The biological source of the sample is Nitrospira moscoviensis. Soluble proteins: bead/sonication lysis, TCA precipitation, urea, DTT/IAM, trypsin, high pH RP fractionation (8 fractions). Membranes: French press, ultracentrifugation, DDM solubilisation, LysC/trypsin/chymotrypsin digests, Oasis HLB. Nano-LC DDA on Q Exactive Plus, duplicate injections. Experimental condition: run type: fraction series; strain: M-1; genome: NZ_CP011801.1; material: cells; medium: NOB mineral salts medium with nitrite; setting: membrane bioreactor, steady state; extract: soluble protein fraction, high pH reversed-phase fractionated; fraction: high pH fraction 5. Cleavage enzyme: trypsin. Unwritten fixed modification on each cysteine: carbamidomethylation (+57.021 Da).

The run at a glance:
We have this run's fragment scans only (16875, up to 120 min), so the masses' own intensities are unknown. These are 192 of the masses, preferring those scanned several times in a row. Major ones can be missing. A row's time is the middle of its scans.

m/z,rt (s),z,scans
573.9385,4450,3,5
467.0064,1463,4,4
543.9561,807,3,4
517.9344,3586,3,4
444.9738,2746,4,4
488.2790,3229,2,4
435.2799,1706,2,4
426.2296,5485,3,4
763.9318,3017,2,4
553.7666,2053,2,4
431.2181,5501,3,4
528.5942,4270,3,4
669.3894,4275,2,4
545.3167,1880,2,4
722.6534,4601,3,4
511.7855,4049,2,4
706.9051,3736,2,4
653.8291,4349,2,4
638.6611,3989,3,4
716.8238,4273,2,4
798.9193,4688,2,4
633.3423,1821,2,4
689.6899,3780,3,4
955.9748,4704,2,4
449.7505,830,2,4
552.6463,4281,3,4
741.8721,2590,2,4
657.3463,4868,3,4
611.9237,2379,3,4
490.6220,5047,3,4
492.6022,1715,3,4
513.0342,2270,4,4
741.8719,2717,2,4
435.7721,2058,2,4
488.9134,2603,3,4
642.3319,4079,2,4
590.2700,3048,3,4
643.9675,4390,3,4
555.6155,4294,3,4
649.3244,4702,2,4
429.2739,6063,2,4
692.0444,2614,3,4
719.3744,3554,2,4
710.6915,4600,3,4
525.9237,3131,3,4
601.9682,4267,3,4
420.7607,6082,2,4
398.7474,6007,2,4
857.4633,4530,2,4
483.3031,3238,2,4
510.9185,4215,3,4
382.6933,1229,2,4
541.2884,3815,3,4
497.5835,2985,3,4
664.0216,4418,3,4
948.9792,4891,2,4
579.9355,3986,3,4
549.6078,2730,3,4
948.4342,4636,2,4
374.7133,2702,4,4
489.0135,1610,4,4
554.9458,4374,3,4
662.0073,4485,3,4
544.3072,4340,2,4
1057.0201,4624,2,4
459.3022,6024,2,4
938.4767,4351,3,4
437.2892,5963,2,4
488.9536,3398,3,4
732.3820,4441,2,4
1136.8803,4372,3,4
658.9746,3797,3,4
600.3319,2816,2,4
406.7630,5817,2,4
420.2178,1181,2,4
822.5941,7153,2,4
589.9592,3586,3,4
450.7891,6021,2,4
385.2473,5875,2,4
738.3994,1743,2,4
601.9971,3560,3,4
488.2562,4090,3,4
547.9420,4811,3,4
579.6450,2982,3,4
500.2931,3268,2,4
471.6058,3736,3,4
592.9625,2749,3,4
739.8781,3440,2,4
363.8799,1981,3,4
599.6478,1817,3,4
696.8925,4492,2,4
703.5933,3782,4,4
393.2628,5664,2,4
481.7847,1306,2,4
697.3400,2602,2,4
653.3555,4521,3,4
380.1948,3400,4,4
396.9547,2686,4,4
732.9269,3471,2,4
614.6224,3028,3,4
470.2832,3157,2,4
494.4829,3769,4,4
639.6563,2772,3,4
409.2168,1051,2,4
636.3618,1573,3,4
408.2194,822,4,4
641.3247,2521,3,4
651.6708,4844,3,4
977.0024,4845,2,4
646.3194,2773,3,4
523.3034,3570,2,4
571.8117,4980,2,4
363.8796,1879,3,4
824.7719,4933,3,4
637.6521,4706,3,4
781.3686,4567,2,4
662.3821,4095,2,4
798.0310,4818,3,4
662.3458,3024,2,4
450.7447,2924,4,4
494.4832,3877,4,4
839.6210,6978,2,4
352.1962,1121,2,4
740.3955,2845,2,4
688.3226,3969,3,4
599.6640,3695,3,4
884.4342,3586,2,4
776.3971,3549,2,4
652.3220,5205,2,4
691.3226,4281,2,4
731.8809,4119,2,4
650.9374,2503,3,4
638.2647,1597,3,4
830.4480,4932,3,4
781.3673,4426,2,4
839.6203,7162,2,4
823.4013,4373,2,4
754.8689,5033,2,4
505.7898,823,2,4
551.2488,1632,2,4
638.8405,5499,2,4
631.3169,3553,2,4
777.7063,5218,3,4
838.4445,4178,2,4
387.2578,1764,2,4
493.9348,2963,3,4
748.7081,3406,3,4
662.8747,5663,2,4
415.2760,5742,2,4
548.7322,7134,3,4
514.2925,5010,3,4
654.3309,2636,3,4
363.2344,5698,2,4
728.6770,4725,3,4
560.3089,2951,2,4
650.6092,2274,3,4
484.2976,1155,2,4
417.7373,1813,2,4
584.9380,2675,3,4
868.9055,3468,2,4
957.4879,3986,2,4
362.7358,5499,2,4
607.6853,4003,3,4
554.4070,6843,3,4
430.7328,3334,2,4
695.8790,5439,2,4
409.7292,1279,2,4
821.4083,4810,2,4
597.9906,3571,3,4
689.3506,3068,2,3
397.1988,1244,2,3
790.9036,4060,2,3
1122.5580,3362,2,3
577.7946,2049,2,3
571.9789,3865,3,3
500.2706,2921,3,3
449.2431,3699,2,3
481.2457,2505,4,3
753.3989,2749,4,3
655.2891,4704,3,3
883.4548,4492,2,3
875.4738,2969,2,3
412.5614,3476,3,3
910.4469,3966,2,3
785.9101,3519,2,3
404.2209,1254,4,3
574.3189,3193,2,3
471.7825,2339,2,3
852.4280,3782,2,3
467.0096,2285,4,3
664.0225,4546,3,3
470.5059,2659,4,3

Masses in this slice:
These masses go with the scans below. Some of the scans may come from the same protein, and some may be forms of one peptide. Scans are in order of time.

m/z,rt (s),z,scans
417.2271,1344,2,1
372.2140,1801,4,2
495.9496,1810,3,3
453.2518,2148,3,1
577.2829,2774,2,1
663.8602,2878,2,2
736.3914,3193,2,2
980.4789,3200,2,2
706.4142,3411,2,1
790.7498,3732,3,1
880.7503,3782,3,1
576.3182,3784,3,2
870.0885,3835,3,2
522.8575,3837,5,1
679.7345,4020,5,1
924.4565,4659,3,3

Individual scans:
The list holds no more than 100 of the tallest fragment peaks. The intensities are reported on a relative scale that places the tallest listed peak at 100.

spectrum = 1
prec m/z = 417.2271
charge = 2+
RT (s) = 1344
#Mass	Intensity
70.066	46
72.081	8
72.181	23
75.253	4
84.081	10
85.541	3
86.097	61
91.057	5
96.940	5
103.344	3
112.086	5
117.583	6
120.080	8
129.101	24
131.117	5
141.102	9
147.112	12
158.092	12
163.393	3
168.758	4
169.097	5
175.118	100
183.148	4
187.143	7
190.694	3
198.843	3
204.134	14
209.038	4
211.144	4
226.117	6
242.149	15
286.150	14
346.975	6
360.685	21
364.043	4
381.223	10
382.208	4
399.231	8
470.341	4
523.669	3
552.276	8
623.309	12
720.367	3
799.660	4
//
Peak identities:
m/z 147.11: y1+ +K
m/z 552.28: y5+
m/z 623.31: y6+ +A
m/z 720.37: y7+ +P
m/z 360.69: y7++
m/z 211.14: b2+ +LP
m/z 129.10: y1-H2O+
m/z 183.15: a2+
m/z 226.12: int(PAG)
m/z 70.07: P immonium
m/z 84.08: K-NH3 immonium
m/z 86.10: L/I immonium
m/z 120.08: F immonium
Suggested sequence: LPAGFSNK
Assignment confidence: 95%
Protein: Plastocyanin-like domain-containing protein (NITMOv2_3660, A0A0K2GHG0)

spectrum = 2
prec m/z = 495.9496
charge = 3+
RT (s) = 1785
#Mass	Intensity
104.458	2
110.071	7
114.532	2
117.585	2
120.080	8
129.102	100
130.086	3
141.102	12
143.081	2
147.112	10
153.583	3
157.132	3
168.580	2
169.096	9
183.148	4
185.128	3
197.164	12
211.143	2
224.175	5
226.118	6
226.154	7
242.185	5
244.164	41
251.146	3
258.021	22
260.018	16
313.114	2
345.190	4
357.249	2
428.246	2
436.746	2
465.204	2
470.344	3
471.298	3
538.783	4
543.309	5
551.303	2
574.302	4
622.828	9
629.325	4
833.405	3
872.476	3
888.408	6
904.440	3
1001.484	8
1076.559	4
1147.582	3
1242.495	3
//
Peak identities:
m/z 147.11: y1+ +K
m/z 244.16: y2+ +P
m/z 357.25: y3+ +I
m/z 543.31: y5+ +GE
m/z 872.48: y8+ +SNK
m/z 436.75: y8++
m/z 1076.56: y10+ +GF
m/z 538.78: y10++
m/z 1147.58: y11+ +A
m/z 574.30: y11++
m/z 622.83: y12++ +P
m/z 242.19: b2+ +KL
m/z 129.10: y1-H2O+
m/z 130.09: y1-NH3+
m/z 226.15: y2-H2O+
m/z 224.18: b2-H2O+
m/z 226.12: int(PAG)
m/z 428.25: int(KGEI)
m/z 120.08: F immonium
Suggested sequence: KLPAGFSNKGEIPK
Assignment confidence: 99%
Protein: Plastocyanin-like domain-containing protein (NITMOv2_3660, A0A0K2GHG0)

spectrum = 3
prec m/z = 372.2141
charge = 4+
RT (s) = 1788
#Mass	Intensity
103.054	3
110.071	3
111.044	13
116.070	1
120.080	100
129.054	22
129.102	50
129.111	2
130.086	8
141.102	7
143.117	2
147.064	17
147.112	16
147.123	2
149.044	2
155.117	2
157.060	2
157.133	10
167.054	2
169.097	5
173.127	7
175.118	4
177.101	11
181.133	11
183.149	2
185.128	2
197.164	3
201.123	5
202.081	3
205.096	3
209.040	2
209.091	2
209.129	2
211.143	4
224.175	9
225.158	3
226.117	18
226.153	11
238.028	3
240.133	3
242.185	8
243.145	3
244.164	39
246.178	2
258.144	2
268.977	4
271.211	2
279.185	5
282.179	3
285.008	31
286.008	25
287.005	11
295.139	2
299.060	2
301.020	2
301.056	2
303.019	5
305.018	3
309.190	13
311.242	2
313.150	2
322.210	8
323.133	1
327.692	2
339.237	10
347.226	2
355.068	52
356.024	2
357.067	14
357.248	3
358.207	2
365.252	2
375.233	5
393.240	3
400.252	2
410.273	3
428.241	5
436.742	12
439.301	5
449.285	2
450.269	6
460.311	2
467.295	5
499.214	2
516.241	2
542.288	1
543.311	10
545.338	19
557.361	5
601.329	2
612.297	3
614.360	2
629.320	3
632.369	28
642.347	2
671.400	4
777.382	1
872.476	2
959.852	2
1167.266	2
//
Same neutral mass as scan 2, in a different charge state and at about the same time. Shared peaks include that scan's b2+, y1+, y2+, y3+, y5+, y8+ and y8++.
Peak identities:
m/z 147.11: y1+ +K
m/z 244.16: y2+ +P
m/z 357.25: y3+ +I
m/z 543.31: y5+ +GE
m/z 671.40: y6+ +K
m/z 872.48: y8+ +SN
m/z 436.74: y8++
m/z 242.19: b2+ +KL
m/z 339.24: b3+ +P
m/z 410.27: b4+ +A
m/z 467.30: b5+ +G
m/z 614.36: b6+ +F
m/z 129.10: y1-H2O+
m/z 130.09: y1-NH3+
m/z 226.15: y2-H2O+
m/z 327.69: y6-NH3++
m/z 224.18: b2-H2O+
m/z 225.16: b2-NH3+
m/z 322.21: b3-NH3+
m/z 449.29: b5-H2O+
m/z 450.27: b5-NH3+
m/z 311.24: a3+
m/z 439.30: a5+
m/z 226.12: int(PAG)
m/z 282.18: int(LPA)
m/z 120.08: F immonium
Suggested sequence: KLPAGFSNKGEIPK
Assignment confidence: 99%
Protein: Plastocyanin-like domain-containing protein (NITMOv2_3660, A0A0K2GHG0)

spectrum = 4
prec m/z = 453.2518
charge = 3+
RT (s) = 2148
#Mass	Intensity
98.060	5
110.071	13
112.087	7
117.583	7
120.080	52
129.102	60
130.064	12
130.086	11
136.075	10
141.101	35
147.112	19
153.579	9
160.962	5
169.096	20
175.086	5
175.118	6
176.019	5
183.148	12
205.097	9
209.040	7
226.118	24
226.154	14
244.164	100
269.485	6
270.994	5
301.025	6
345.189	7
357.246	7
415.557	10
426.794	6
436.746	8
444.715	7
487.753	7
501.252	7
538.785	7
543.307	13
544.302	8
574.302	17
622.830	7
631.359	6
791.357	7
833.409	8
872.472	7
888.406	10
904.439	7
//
Relative to scan 2, this peptide measures about 128.09 Da lighter. Shared peaks include scan 2's y1+, y2+, y3+, y5+, y8++, y10++, y11++ and y12++.
Peak identities:
m/z 147.11: y1+ +K
m/z 244.16: y2+ +P
m/z 357.25: y3+ +I
m/z 543.31: y5+ +GE
m/z 436.75: y8++ +SNK
m/z 538.79: y10++ +GF
m/z 574.30: y11++ +A
m/z 622.83: y12++ +P
m/z 415.56: y12+++
m/z 872.47: b9+
m/z 501.25: b10++ +E
m/z 129.10: y1-H2O+
m/z 130.09: y1-NH3+
m/z 226.15: y2-H2O+
m/z 183.15: a2+
m/z 141.10: int(PA-CO)
m/z 169.10: int(PA)
m/z 205.10: int(GF)
m/z 226.12: int(PAG)
m/z 120.08: F immonium
Suggested sequence: LPAGFSNKGEIPK
Assignment confidence: 99%
Protein: Plastocyanin-like domain-containing protein (NITMOv2_3660, A0A0K2GHG0)

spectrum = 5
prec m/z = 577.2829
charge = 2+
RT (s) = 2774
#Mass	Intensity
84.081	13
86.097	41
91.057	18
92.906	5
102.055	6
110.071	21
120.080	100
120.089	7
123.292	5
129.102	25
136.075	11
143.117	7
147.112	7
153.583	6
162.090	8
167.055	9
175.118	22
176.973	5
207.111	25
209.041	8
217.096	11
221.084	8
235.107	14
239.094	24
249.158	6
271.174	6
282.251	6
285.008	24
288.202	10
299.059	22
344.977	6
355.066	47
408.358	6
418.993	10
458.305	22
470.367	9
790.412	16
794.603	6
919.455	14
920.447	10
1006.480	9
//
Peak identities:
m/z 175.12: y1+ +R
m/z 288.20: y2+ +I
m/z 458.31: y4+ +GI
m/z 790.41: y7+ +GGW(diox)
m/z 919.46: y8+ +E
m/z 1006.48: y9+ +S
m/z 235.11: b2+ +FS
m/z 271.17: y2-NH3+
m/z 217.10: b2-H2O+
m/z 207.11: a2+
m/z 86.10: L/I immonium
m/z 102.06: E immonium
m/z 120.08: F immonium
Suggested sequence: FSEGGW(diox)GIIR
Assignment confidence: 85%
Protein: Plastocyanin-like domain-containing protein (NITMOv2_3660, A0A0K2GHG0)

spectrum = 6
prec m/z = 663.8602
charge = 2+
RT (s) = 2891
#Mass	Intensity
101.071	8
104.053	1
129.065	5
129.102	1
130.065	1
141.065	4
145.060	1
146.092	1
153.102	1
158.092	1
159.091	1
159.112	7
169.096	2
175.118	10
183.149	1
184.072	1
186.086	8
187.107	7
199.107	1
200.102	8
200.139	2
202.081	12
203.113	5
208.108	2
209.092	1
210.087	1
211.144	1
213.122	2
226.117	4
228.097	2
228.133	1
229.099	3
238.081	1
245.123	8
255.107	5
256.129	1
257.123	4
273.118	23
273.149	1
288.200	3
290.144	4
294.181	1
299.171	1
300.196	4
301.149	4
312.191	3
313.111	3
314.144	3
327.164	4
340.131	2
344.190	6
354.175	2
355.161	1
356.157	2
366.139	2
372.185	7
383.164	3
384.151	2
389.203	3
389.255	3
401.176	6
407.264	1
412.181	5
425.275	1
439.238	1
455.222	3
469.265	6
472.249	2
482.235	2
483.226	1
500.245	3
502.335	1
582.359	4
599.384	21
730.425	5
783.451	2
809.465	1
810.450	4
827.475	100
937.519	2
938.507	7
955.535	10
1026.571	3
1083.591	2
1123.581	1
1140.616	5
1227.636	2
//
Peak identities:
m/z 175.12: y1+ +R
m/z 288.20: y2+ +L
m/z 502.34: y4+ +LT
m/z 599.38: y5+ +P
m/z 730.43: y6+ +M
m/z 827.48: y7+ +P
m/z 955.54: y8+ +Q
m/z 1026.57: y9+ +A
m/z 1083.59: y10+ +G
m/z 1140.62: y11+ +G
m/z 1227.64: y12+ +S
m/z 187.11: b2+ +VS
m/z 301.15: b4+ +GG
m/z 372.19: b5+ +A
m/z 500.25: b6+ +Q
m/z 158.09: y1-NH3+
m/z 582.36: y5-NH3+
m/z 809.47: y7-H2O+
m/z 810.45: y7-NH3+
m/z 937.52: y8-H2O+
m/z 938.51: y8-NH3+
m/z 469.27: y8-H2O++
m/z 1123.58: y11-NH3+
m/z 169.10: b2-H2O+
m/z 226.12: b3-H2O+
m/z 354.18: b5-H2O+
m/z 482.24: b6-H2O+
m/z 159.11: a2+
m/z 344.19: a5+
m/z 472.25: a6+
m/z 129.07: int(GA)
m/z 145.06: int(SG)
m/z 183.15: int(PL-CO)
m/z 184.07: int(SGG-H2O)
m/z 186.09: int(GGA)
m/z 200.10: int(AQ)
m/z 202.08: int(SGG)
m/z 211.14: int(PL)
m/z 229.10: int(PM)
m/z 257.12: int(GAQ)
m/z 273.12: int(SGGA)
m/z 294.18: int(PLT-H2O)
m/z 312.19: int(PLT)
m/z 314.14: int(GGAQ)
m/z 425.28: int(PLTL)
m/z 439.24: int(PMPL)
m/z 101.07: Q immonium
m/z 104.05: M immonium
Suggested sequence: VSGGAQPMPLTLR
Assignment confidence: 99%
Protein: Plastocyanin-like domain-containing protein (NITMOv2_3660, A0A0K2GHG0)

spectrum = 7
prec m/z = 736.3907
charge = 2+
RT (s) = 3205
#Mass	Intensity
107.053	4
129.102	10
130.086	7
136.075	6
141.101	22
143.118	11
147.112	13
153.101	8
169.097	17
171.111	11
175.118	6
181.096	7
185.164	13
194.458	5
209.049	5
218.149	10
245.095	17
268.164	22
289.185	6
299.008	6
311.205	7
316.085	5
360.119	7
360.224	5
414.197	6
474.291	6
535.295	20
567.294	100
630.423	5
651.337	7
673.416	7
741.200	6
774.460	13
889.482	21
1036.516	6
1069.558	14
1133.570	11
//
Peak identities:
m/z 147.11: y1+ +K
m/z 218.15: y2+ +A
m/z 289.19: y3+ +A
m/z 360.22: y4+ +A
m/z 673.42: y7+ +VLT
m/z 774.46: y8+ +T
m/z 889.48: y9+ +N(deam)
m/z 1036.52: y10+ +M(ox)
m/z 1133.57: y11+ +P
m/z 567.29: y11++
m/z 651.34: y13++ +PA
m/z 171.11: b2+ +GL
m/z 268.16: b3+ +P
m/z 129.10: y1-H2O+
m/z 130.09: y1-NH3+
m/z 535.30: y11-CH4SO++
m/z 153.10: b2-H2O+
m/z 143.12: a2+
m/z 141.10: int(PA-CO)
m/z 169.10: int(PA)
m/z 245.10: int(PM(ox))
m/z 360.12: int(PM(ox)N(deam))
Suggested sequence: GLPAPM(ox)N(deam)TVLTAAAK
Assignment confidence: 99%
Protein: Plastocyanin-like domain-containing protein (NITMOv2_3660, A0A0K2GHG0)

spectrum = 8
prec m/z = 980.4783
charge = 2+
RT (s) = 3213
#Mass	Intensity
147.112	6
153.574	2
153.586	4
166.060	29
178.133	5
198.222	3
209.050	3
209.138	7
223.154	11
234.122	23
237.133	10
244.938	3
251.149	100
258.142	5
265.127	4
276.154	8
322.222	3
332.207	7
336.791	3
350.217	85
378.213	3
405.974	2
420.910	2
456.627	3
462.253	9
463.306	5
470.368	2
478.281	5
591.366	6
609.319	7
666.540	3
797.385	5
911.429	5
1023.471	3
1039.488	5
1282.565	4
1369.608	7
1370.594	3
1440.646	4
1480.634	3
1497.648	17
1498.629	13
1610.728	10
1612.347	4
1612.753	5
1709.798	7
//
Peak identities:
m/z 147.11: y1+ +K
m/z 276.15: y2+ +E
m/z 462.25: y4+ +SV
m/z 609.32: y5+ +F
m/z 797.39: y7+ +GM
m/z 911.43: y8+ +N
m/z 1039.49: y9+ +Q
m/z 1282.57: y11+ +NE
m/z 1369.61: y12+ +S
m/z 1440.65: y13+ +A
m/z 1497.65: y14+ +G
m/z 1610.73: y15+ +I
m/z 1709.80: y16+ +V
m/z 251.15: b2+ +IH
m/z 350.22: b3+ +V
m/z 463.31: b4+ +I
m/z 591.37: b6+ +GA
m/z 258.14: y2-H2O+
m/z 1480.63: y14-NH3+
m/z 332.21: b3-H2O+
m/z 223.15: a2+
m/z 322.22: a3+
m/z 209.14: int(HV-CO)
m/z 237.13: int(HV)
Suggested sequence: IHVIGASNEQNGMFSVEK
Assignment confidence: 99%
Protein: Plastocyanin-like domain-containing protein (NITMOv2_3660, A0A0K2GHG0)

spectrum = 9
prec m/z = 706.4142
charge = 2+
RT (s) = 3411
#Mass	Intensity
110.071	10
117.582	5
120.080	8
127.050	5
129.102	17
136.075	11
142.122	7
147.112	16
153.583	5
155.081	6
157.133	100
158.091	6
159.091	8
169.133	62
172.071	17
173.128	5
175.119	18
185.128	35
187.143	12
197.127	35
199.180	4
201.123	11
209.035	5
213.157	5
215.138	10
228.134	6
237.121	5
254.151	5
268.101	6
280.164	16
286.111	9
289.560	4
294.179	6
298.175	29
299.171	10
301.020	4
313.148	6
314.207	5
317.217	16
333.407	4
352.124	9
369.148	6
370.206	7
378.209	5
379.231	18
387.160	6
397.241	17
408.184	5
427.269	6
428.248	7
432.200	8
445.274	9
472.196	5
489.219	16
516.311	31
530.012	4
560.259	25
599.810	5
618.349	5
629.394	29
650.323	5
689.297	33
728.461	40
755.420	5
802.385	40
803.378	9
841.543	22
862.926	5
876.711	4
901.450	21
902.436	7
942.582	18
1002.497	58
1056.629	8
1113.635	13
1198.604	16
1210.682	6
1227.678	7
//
Peak identities:
m/z 147.11: y1+ +K
m/z 317.22: y3+ +GL
m/z 445.27: y4+ +Q
m/z 516.31: y5+ +A
m/z 629.39: y6+ +L
m/z 728.46: y7+ +V
m/z 841.54: y8+ +I
m/z 1056.63: y10+ +NT
m/z 185.13: b2+ +AI
m/z 299.17: b3+ +N
m/z 129.10: y1-H2O+
m/z 428.25: y4-NH3+
m/z 1210.68: y12-NH3+
m/z 157.13: a2+
m/z 286.11: int(NGN)
m/z 314.21: int(TIV)
m/z 370.21: int(LAQG)
m/z 387.16: int(NGNT)
Suggested sequence: AINGNTIVLAQGLK
Assignment confidence: 99%
Protein: Plastocyanin-like domain-containing protein (NITMOv2_3660, A0A0K2GHG0)
Probable co-eluting peptide: LTPVTVIEAGPCR/2 at m/z 706.88, with y1+ 175.12, b2+ 215.14, y3+ 432.20, y4+ 489.22, y5+ 560.26, y6+ 689.30, y7+ 802.39, y8+ 901.45, y9+ 1002.50

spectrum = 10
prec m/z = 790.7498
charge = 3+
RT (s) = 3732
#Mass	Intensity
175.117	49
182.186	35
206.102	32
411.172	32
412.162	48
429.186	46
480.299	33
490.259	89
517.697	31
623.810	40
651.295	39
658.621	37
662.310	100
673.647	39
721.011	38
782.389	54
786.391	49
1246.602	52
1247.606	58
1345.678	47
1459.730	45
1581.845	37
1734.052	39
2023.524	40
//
Peak identities:
m/z 175.12: y1+ +R
m/z 490.26: y4+ +EVS
m/z 662.31: y6+ +GN(deam)
m/z 1246.60: y12+
m/z 623.81: y12++
m/z 1345.68: y13+ +V
m/z 429.19: b3+ +QYH
m/z 411.17: b3-H2O+
m/z 412.16: b3-NH3+
m/z 782.39: b7-NH3+
m/z 1247.61: y12+ M+1
Suggested sequence: QYHVGTLILVGADNVKGN(deam)EVSR
Assignment confidence: 90%
Protein: Plastocyanin-like domain-containing protein (NITMOv2_3660, A0A0K2GHG0)

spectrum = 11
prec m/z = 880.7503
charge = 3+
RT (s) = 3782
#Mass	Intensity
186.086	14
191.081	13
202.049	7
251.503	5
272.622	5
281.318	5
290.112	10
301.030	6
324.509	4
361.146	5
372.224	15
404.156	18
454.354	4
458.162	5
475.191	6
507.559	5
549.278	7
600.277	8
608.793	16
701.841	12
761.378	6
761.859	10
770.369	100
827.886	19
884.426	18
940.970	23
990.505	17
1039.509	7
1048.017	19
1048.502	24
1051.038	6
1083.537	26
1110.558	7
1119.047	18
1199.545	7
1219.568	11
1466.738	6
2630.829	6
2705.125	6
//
Peak identities:
m/z 549.28: y4+
m/z 608.79: y10++
m/z 701.84: y12++ +SV
m/z 770.37: y13++ +H
m/z 827.89: y14++ +D
m/z 884.43: y15++ +I
m/z 940.97: y16++ +I
m/z 990.51: y17++ +V
m/z 1048.02: y18++ +D
m/z 1083.54: y19++ +A
m/z 1119.05: y20++ +A
m/z 186.09: b2+ +NA
m/z 404.16: b3+ +W(diox)
m/z 475.19: b4+ +A
m/z 1199.55: y10-NH3+
m/z 600.28: y10-NH3++
m/z 761.86: y13-NH3++
m/z 1039.51: y18-NH3++
m/z 1219.57: y21-NH3++
m/z 458.16: b4-NH3+
m/z 290.11: int(AW(diox))
Suggested sequence: NAW(diox)AADVIIDHSVPGNENRPNYR
Assignment confidence: 90%
Protein: Plastocyanin-like domain-containing protein (NITMOv2_3660, A0A0K2GHG0)

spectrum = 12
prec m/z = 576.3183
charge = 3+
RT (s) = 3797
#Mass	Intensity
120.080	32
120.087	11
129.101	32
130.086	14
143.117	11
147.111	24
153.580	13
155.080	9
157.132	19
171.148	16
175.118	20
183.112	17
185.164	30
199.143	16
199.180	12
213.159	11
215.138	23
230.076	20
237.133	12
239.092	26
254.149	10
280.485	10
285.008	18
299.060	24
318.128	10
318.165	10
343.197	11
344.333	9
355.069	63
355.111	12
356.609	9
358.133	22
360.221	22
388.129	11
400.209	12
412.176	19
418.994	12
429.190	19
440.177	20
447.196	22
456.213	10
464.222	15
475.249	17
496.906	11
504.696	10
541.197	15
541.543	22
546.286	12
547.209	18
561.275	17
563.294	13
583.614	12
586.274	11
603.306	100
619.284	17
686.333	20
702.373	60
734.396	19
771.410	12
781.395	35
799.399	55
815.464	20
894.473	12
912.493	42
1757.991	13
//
Against scan 10, the neutral mass is about 643.29 Da lighter. Recurring here: that scan's b3+. Moved by the same mass: scan 10's y12+ to 603.31 (y6+ here), y13+ to 702.37 (y7+ here).
Peak identities:
m/z 147.11: y1+ +K
m/z 360.22: y3+ +NV
m/z 475.25: y4+ +D
m/z 546.29: y5+ +A
m/z 603.31: y6+ +G
m/z 702.37: y7+ +V
m/z 815.46: y8+ +L
m/z 429.19: b3+ +QYH
m/z 686.33: b6+ +VGT
m/z 799.40: b7+ +L
m/z 400.21: b7++
m/z 912.49: b8+ +I
m/z 129.10: y1-H2O+
m/z 130.09: y1-NH3+
m/z 343.20: y3-NH3+
m/z 586.27: y6-NH3+
m/z 781.40: b7-H2O+
m/z 894.47: b8-H2O+
m/z 771.41: a7+
m/z 358.13: int(GADN)
Suggested sequence: QYHVGTLILVGADNVK
Assignment confidence: 99%
Protein: Plastocyanin-like domain-containing protein (NITMOv2_3660, A0A0K2GHG0)

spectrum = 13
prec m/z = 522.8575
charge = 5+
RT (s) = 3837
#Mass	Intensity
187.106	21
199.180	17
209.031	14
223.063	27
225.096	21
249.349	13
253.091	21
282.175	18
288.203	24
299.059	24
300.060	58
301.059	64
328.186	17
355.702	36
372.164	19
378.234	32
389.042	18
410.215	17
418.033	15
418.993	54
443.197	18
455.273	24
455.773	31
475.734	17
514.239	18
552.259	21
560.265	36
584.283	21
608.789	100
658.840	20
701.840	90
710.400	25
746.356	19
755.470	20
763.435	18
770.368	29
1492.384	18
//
Peak identities:
m/z 410.22: y6++
m/z 560.27: y9++ +GNE
m/z 608.79: y10++ +P
m/z 701.84: y12++ +SV
m/z 770.37: y13++ +H
m/z 552.26: y14+++ +D
m/z 372.16: b3+ +NAW
m/z 443.20: b4+ +A
m/z 514.24: b5+ +A
m/z 328.19: int(DVI)
Suggested sequence: NAWAADVIIDHSVPGNENRPNYR via the M+2 peak
Assignment confidence: 90%
Protein: Plastocyanin-like domain-containing protein (NITMOv2_3660, A0A0K2GHG0)

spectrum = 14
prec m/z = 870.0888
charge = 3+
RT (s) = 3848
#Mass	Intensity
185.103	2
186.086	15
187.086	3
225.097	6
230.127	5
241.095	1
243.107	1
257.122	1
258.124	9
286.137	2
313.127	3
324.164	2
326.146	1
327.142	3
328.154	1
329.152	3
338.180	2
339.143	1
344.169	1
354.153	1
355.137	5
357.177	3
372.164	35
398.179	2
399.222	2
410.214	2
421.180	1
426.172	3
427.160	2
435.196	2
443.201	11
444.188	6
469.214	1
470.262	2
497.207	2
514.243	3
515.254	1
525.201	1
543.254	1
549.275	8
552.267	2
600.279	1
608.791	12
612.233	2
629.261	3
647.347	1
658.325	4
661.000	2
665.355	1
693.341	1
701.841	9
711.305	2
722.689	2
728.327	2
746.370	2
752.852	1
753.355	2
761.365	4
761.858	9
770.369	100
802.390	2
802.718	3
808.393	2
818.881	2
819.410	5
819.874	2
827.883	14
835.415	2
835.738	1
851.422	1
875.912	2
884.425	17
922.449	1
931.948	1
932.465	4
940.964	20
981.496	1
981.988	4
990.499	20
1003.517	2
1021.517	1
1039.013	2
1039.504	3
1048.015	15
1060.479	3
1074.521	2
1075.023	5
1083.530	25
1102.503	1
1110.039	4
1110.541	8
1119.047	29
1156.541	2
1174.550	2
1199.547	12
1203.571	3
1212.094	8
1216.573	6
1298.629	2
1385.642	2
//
Relative to scan 11, the neutral mass is about 31.98 Da lighter. The peaks in common include that scan's y13++, y14++, y15++, y16++, y17++, y18++, y19++ and y20++. Moved by the same mass: that scan's b3+ to 372.16, b4+ to 443.20.
Peak identities:
m/z 338.18: y2+ +YR
m/z 549.28: y4+ +PN
m/z 819.41: y6+ +NR
m/z 410.21: y6++
m/z 1216.57: y10+
m/z 608.79: y10++
m/z 658.33: y11++ +V
m/z 701.84: y12++ +S
m/z 770.37: y13++ +H
m/z 827.88: y14++ +D
m/z 884.43: y15++ +I
m/z 940.96: y16++ +I
m/z 990.50: y17++ +V
m/z 1048.02: y18++ +D
m/z 1083.53: y19++ +A
m/z 1119.05: y20++ +A
m/z 746.37: y20+++
m/z 1212.09: y21++ +W
m/z 808.39: y21+++
m/z 186.09: b2+ +NA
m/z 372.16: b3+ +W
m/z 443.20: b4+ +A
m/z 514.24: b5+ +A
m/z 629.26: b6+ +D
m/z 728.33: b7+ +V
m/z 435.20: y3-NH3+
m/z 802.39: y6-NH3+
m/z 1102.50: y9-NH3+
m/z 1199.55: y10-NH3+
m/z 600.28: y10-NH3++
m/z 1385.64: y12-NH3+
m/z 761.37: y13-H2O++
m/z 761.86: y13-NH3++
m/z 818.88: y14-H2O++
m/z 875.91: y15-NH3++
m/z 981.50: y17-H2O++
m/z 981.99: y17-NH3++
m/z 1039.01: y18-H2O++
m/z 1039.50: y18-NH3++
m/z 1074.52: y19-H2O++
m/z 1075.02: y19-NH3++
m/z 1110.04: y20-H2O++
m/z 1110.54: y20-NH3++
m/z 1203.57: y21-NH3++
m/z 354.15: b3-H2O+
m/z 355.14: b3-NH3+
m/z 426.17: b4-NH3+
m/z 497.21: b5-NH3+
m/z 612.23: b6-NH3+
m/z 711.31: b7-NH3+
m/z 344.17: a3+
m/z 225.10: int(HS)
m/z 230.13: int(AW-CO)
m/z 258.12: int(AW)
m/z 286.14: int(ADV)
m/z 324.16: int(HSV)
m/z 357.18: int(AADV)
m/z 399.22: int(ADVI)
m/z 444.19: int(WAAD)
Suggested sequence: NAWAADVIIDHSVPGNENRPNYR
Assignment confidence: 99%
Protein: Plastocyanin-like domain-containing protein (NITMOv2_3660, A0A0K2GHG0)

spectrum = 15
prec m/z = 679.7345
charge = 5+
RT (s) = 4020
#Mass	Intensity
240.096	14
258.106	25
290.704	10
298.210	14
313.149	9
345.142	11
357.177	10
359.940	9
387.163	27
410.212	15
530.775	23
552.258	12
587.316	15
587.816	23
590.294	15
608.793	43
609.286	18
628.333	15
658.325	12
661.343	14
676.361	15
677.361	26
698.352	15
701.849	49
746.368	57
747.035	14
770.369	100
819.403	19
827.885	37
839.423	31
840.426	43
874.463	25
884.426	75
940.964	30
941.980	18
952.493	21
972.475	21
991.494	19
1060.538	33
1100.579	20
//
Relative to scan 14, the neutral mass is about 786.39 Da heavier. Shared peaks include scan 14's y10++, y11++, y12++, y13++, y14++, y15++, y16++ and y20+++. Shifted by that mass: scan 14's b2+ to 972.48 (b10+ here).
Peak identities:
m/z 410.21: y6++
m/z 608.79: y10++
m/z 658.33: y11++ +V
m/z 701.85: y12++ +S
m/z 770.37: y13++ +H
m/z 827.89: y14++ +D
m/z 552.26: y14+++
m/z 884.43: y15++ +I
m/z 940.96: y16++ +I
m/z 746.37: y20+++
m/z 345.14: b4+
m/z 972.48: b10+
m/z 258.11: int(AAD)
m/z 357.18: int(GADL)
Suggested sequence: TGADLSNKNAWAADVIIDHSVPGNENRPNYR
Assignment confidence: 90%
Protein: Plastocyanin-like domain-containing protein (NITMOv2_3660, A0A0K2GHG0)

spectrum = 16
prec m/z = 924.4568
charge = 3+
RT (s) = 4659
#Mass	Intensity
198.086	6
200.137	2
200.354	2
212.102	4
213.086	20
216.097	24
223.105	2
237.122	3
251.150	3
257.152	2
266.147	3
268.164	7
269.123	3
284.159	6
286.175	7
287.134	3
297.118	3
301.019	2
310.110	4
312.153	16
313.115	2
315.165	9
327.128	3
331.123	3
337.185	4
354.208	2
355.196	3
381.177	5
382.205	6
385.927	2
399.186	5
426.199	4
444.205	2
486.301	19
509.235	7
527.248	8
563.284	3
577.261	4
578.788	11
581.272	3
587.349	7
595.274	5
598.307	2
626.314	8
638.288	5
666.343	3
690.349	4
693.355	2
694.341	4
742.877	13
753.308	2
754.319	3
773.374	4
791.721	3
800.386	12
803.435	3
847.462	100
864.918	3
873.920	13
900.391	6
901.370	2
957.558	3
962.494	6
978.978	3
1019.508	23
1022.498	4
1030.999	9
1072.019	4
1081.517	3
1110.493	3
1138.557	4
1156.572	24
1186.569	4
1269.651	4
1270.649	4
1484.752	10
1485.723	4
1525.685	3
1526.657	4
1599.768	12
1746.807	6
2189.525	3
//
Peak identities:
m/z 486.30: y4+
m/z 587.35: y5+ +T
m/z 847.46: y7+ +PY
m/z 962.49: y8+ +D
m/z 1019.51: y9+ +G
m/z 1156.57: y10+ +H
m/z 578.79: y10++
m/z 1269.65: y11+ +I
m/z 1484.75: y13+ +SQ
m/z 742.88: y13++
m/z 1599.77: y14+ +N(deam)
m/z 800.39: y14++
m/z 873.92: y15++ +F
m/z 1031.00: y18++ +SQV
m/z 1186.57: y21++ +PDV
m/z 286.18: b3+ +LAT
m/z 1138.56: y10-H2O+
m/z 690.35: y12-H2O++
m/z 864.92: y15-H2O++
m/z 978.98: y17-NH3++
m/z 1022.50: y18-NH3++
m/z 1072.02: y19-NH3++
m/z 268.16: b3-H2O+
m/z 382.21: b4-H2O+
m/z 595.27: b6-NH3+
m/z 693.36: b7-H2O+
m/z 694.34: b7-NH3+
m/z 198.09: int(TN-H2O)
m/z 212.10: int(NP)
m/z 213.09: int(PD)
m/z 216.10: int(TN)
m/z 251.15: int(IH)
m/z 269.12: int(ATN-H2O)
m/z 287.13: int(ATN)
m/z 310.11: int(HGD)
m/z 312.15: int(PDV)
m/z 313.12: int(N(deam)SQ-H2O)
m/z 315.17: int(VSQ)
m/z 327.13: int(NPD)
m/z 331.12: int(N(deam)SQ)
m/z 399.19: int(PDVS)
m/z 426.20: int(NPDV)
m/z 444.21: int(N(deam)SQI)
m/z 626.31: int(PDVSQV)
m/z 1270.65: y11+ M+1
Suggested sequence: LATNPDVSQVFN(deam)SQIHGDPYTPTLR
Assignment confidence: 95%
Protein: Plastocyanin-like domain-containing protein (NITMOv2_3660, A0A0K2GHG0)

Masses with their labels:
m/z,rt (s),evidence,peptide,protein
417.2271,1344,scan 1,LPAGFSNK,Plastocyanin-like domain-containing protein (A0A0K2GHG0)
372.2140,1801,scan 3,KLPAGFSNKGEIPK,Plastocyanin-like domain-containing protein (A0A0K2GHG0)
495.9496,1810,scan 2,KLPAGFSNKGEIPK,Plastocyanin-like domain-containing protein (A0A0K2GHG0)
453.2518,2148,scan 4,LPAGFSNKGEIPK,Plastocyanin-like domain-containing protein (A0A0K2GHG0)
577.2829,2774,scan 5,FSEGGW(diox)GIIR,Plastocyanin-like domain-containing protein (A0A0K2GHG0)
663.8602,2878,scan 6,VSGGAQPMPLTLR,Plastocyanin-like domain-containing protein (A0A0K2GHG0)
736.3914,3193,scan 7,GLPAPM(ox)N(deam)TVLTAAAK,Plastocyanin-like domain-containing protein (A0A0K2GHG0)
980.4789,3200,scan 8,IHVIGASNEQNGMFSVEK,Plastocyanin-like domain-containing protein (A0A0K2GHG0)
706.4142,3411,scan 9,AINGNTIVLAQGLK,Plastocyanin-like domain-containing protein (A0A0K2GHG0)
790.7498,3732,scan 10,QYHVGTLILVGADNVKGN(deam)EVSR,Plastocyanin-like domain-containing protein (A0A0K2GHG0)
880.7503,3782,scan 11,NAW(diox)AADVIIDHSVPGNENRPNYR,Plastocyanin-like domain-containing protein (A0A0K2GHG0)
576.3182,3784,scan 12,QYHVGTLILVGADNVK,Plastocyanin-like domain-containing protein (A0A0K2GHG0)
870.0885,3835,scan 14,NAWAADVIIDHSVPGNENRPNYR,Plastocyanin-like domain-containing protein (A0A0K2GHG0)
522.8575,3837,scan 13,NAWAADVIIDHSVPGNENRPNYR via the M+2 peak,Plastocyanin-like domain-containing protein (A0A0K2GHG0)
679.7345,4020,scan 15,TGADLSNKNAWAADVIIDHSVPGNENRPNYR,Plastocyanin-like domain-containing protein (A0A0K2GHG0)
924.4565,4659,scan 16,LATNPDVSQVFN(deam)SQIHGDPYTPTLR,Plastocyanin-like domain-containing protein (A0A0K2GHG0)

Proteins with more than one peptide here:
- Scans 1, 2, 3, 4, 5, 6, 7, 8, 9, 10, 11, 12, 13, 14, 15 and 16: 13 peptides of Plastocyanin-like domain-containing protein (NITMOv2_3660, A0A0K2GHG0). These scans cover residues 853-867, 880-901, 904-917, 1080-1104, 1183-1192, 1203-1216, 1277-1289, 1392-1422 and 1499-1516 of its 1614 residues.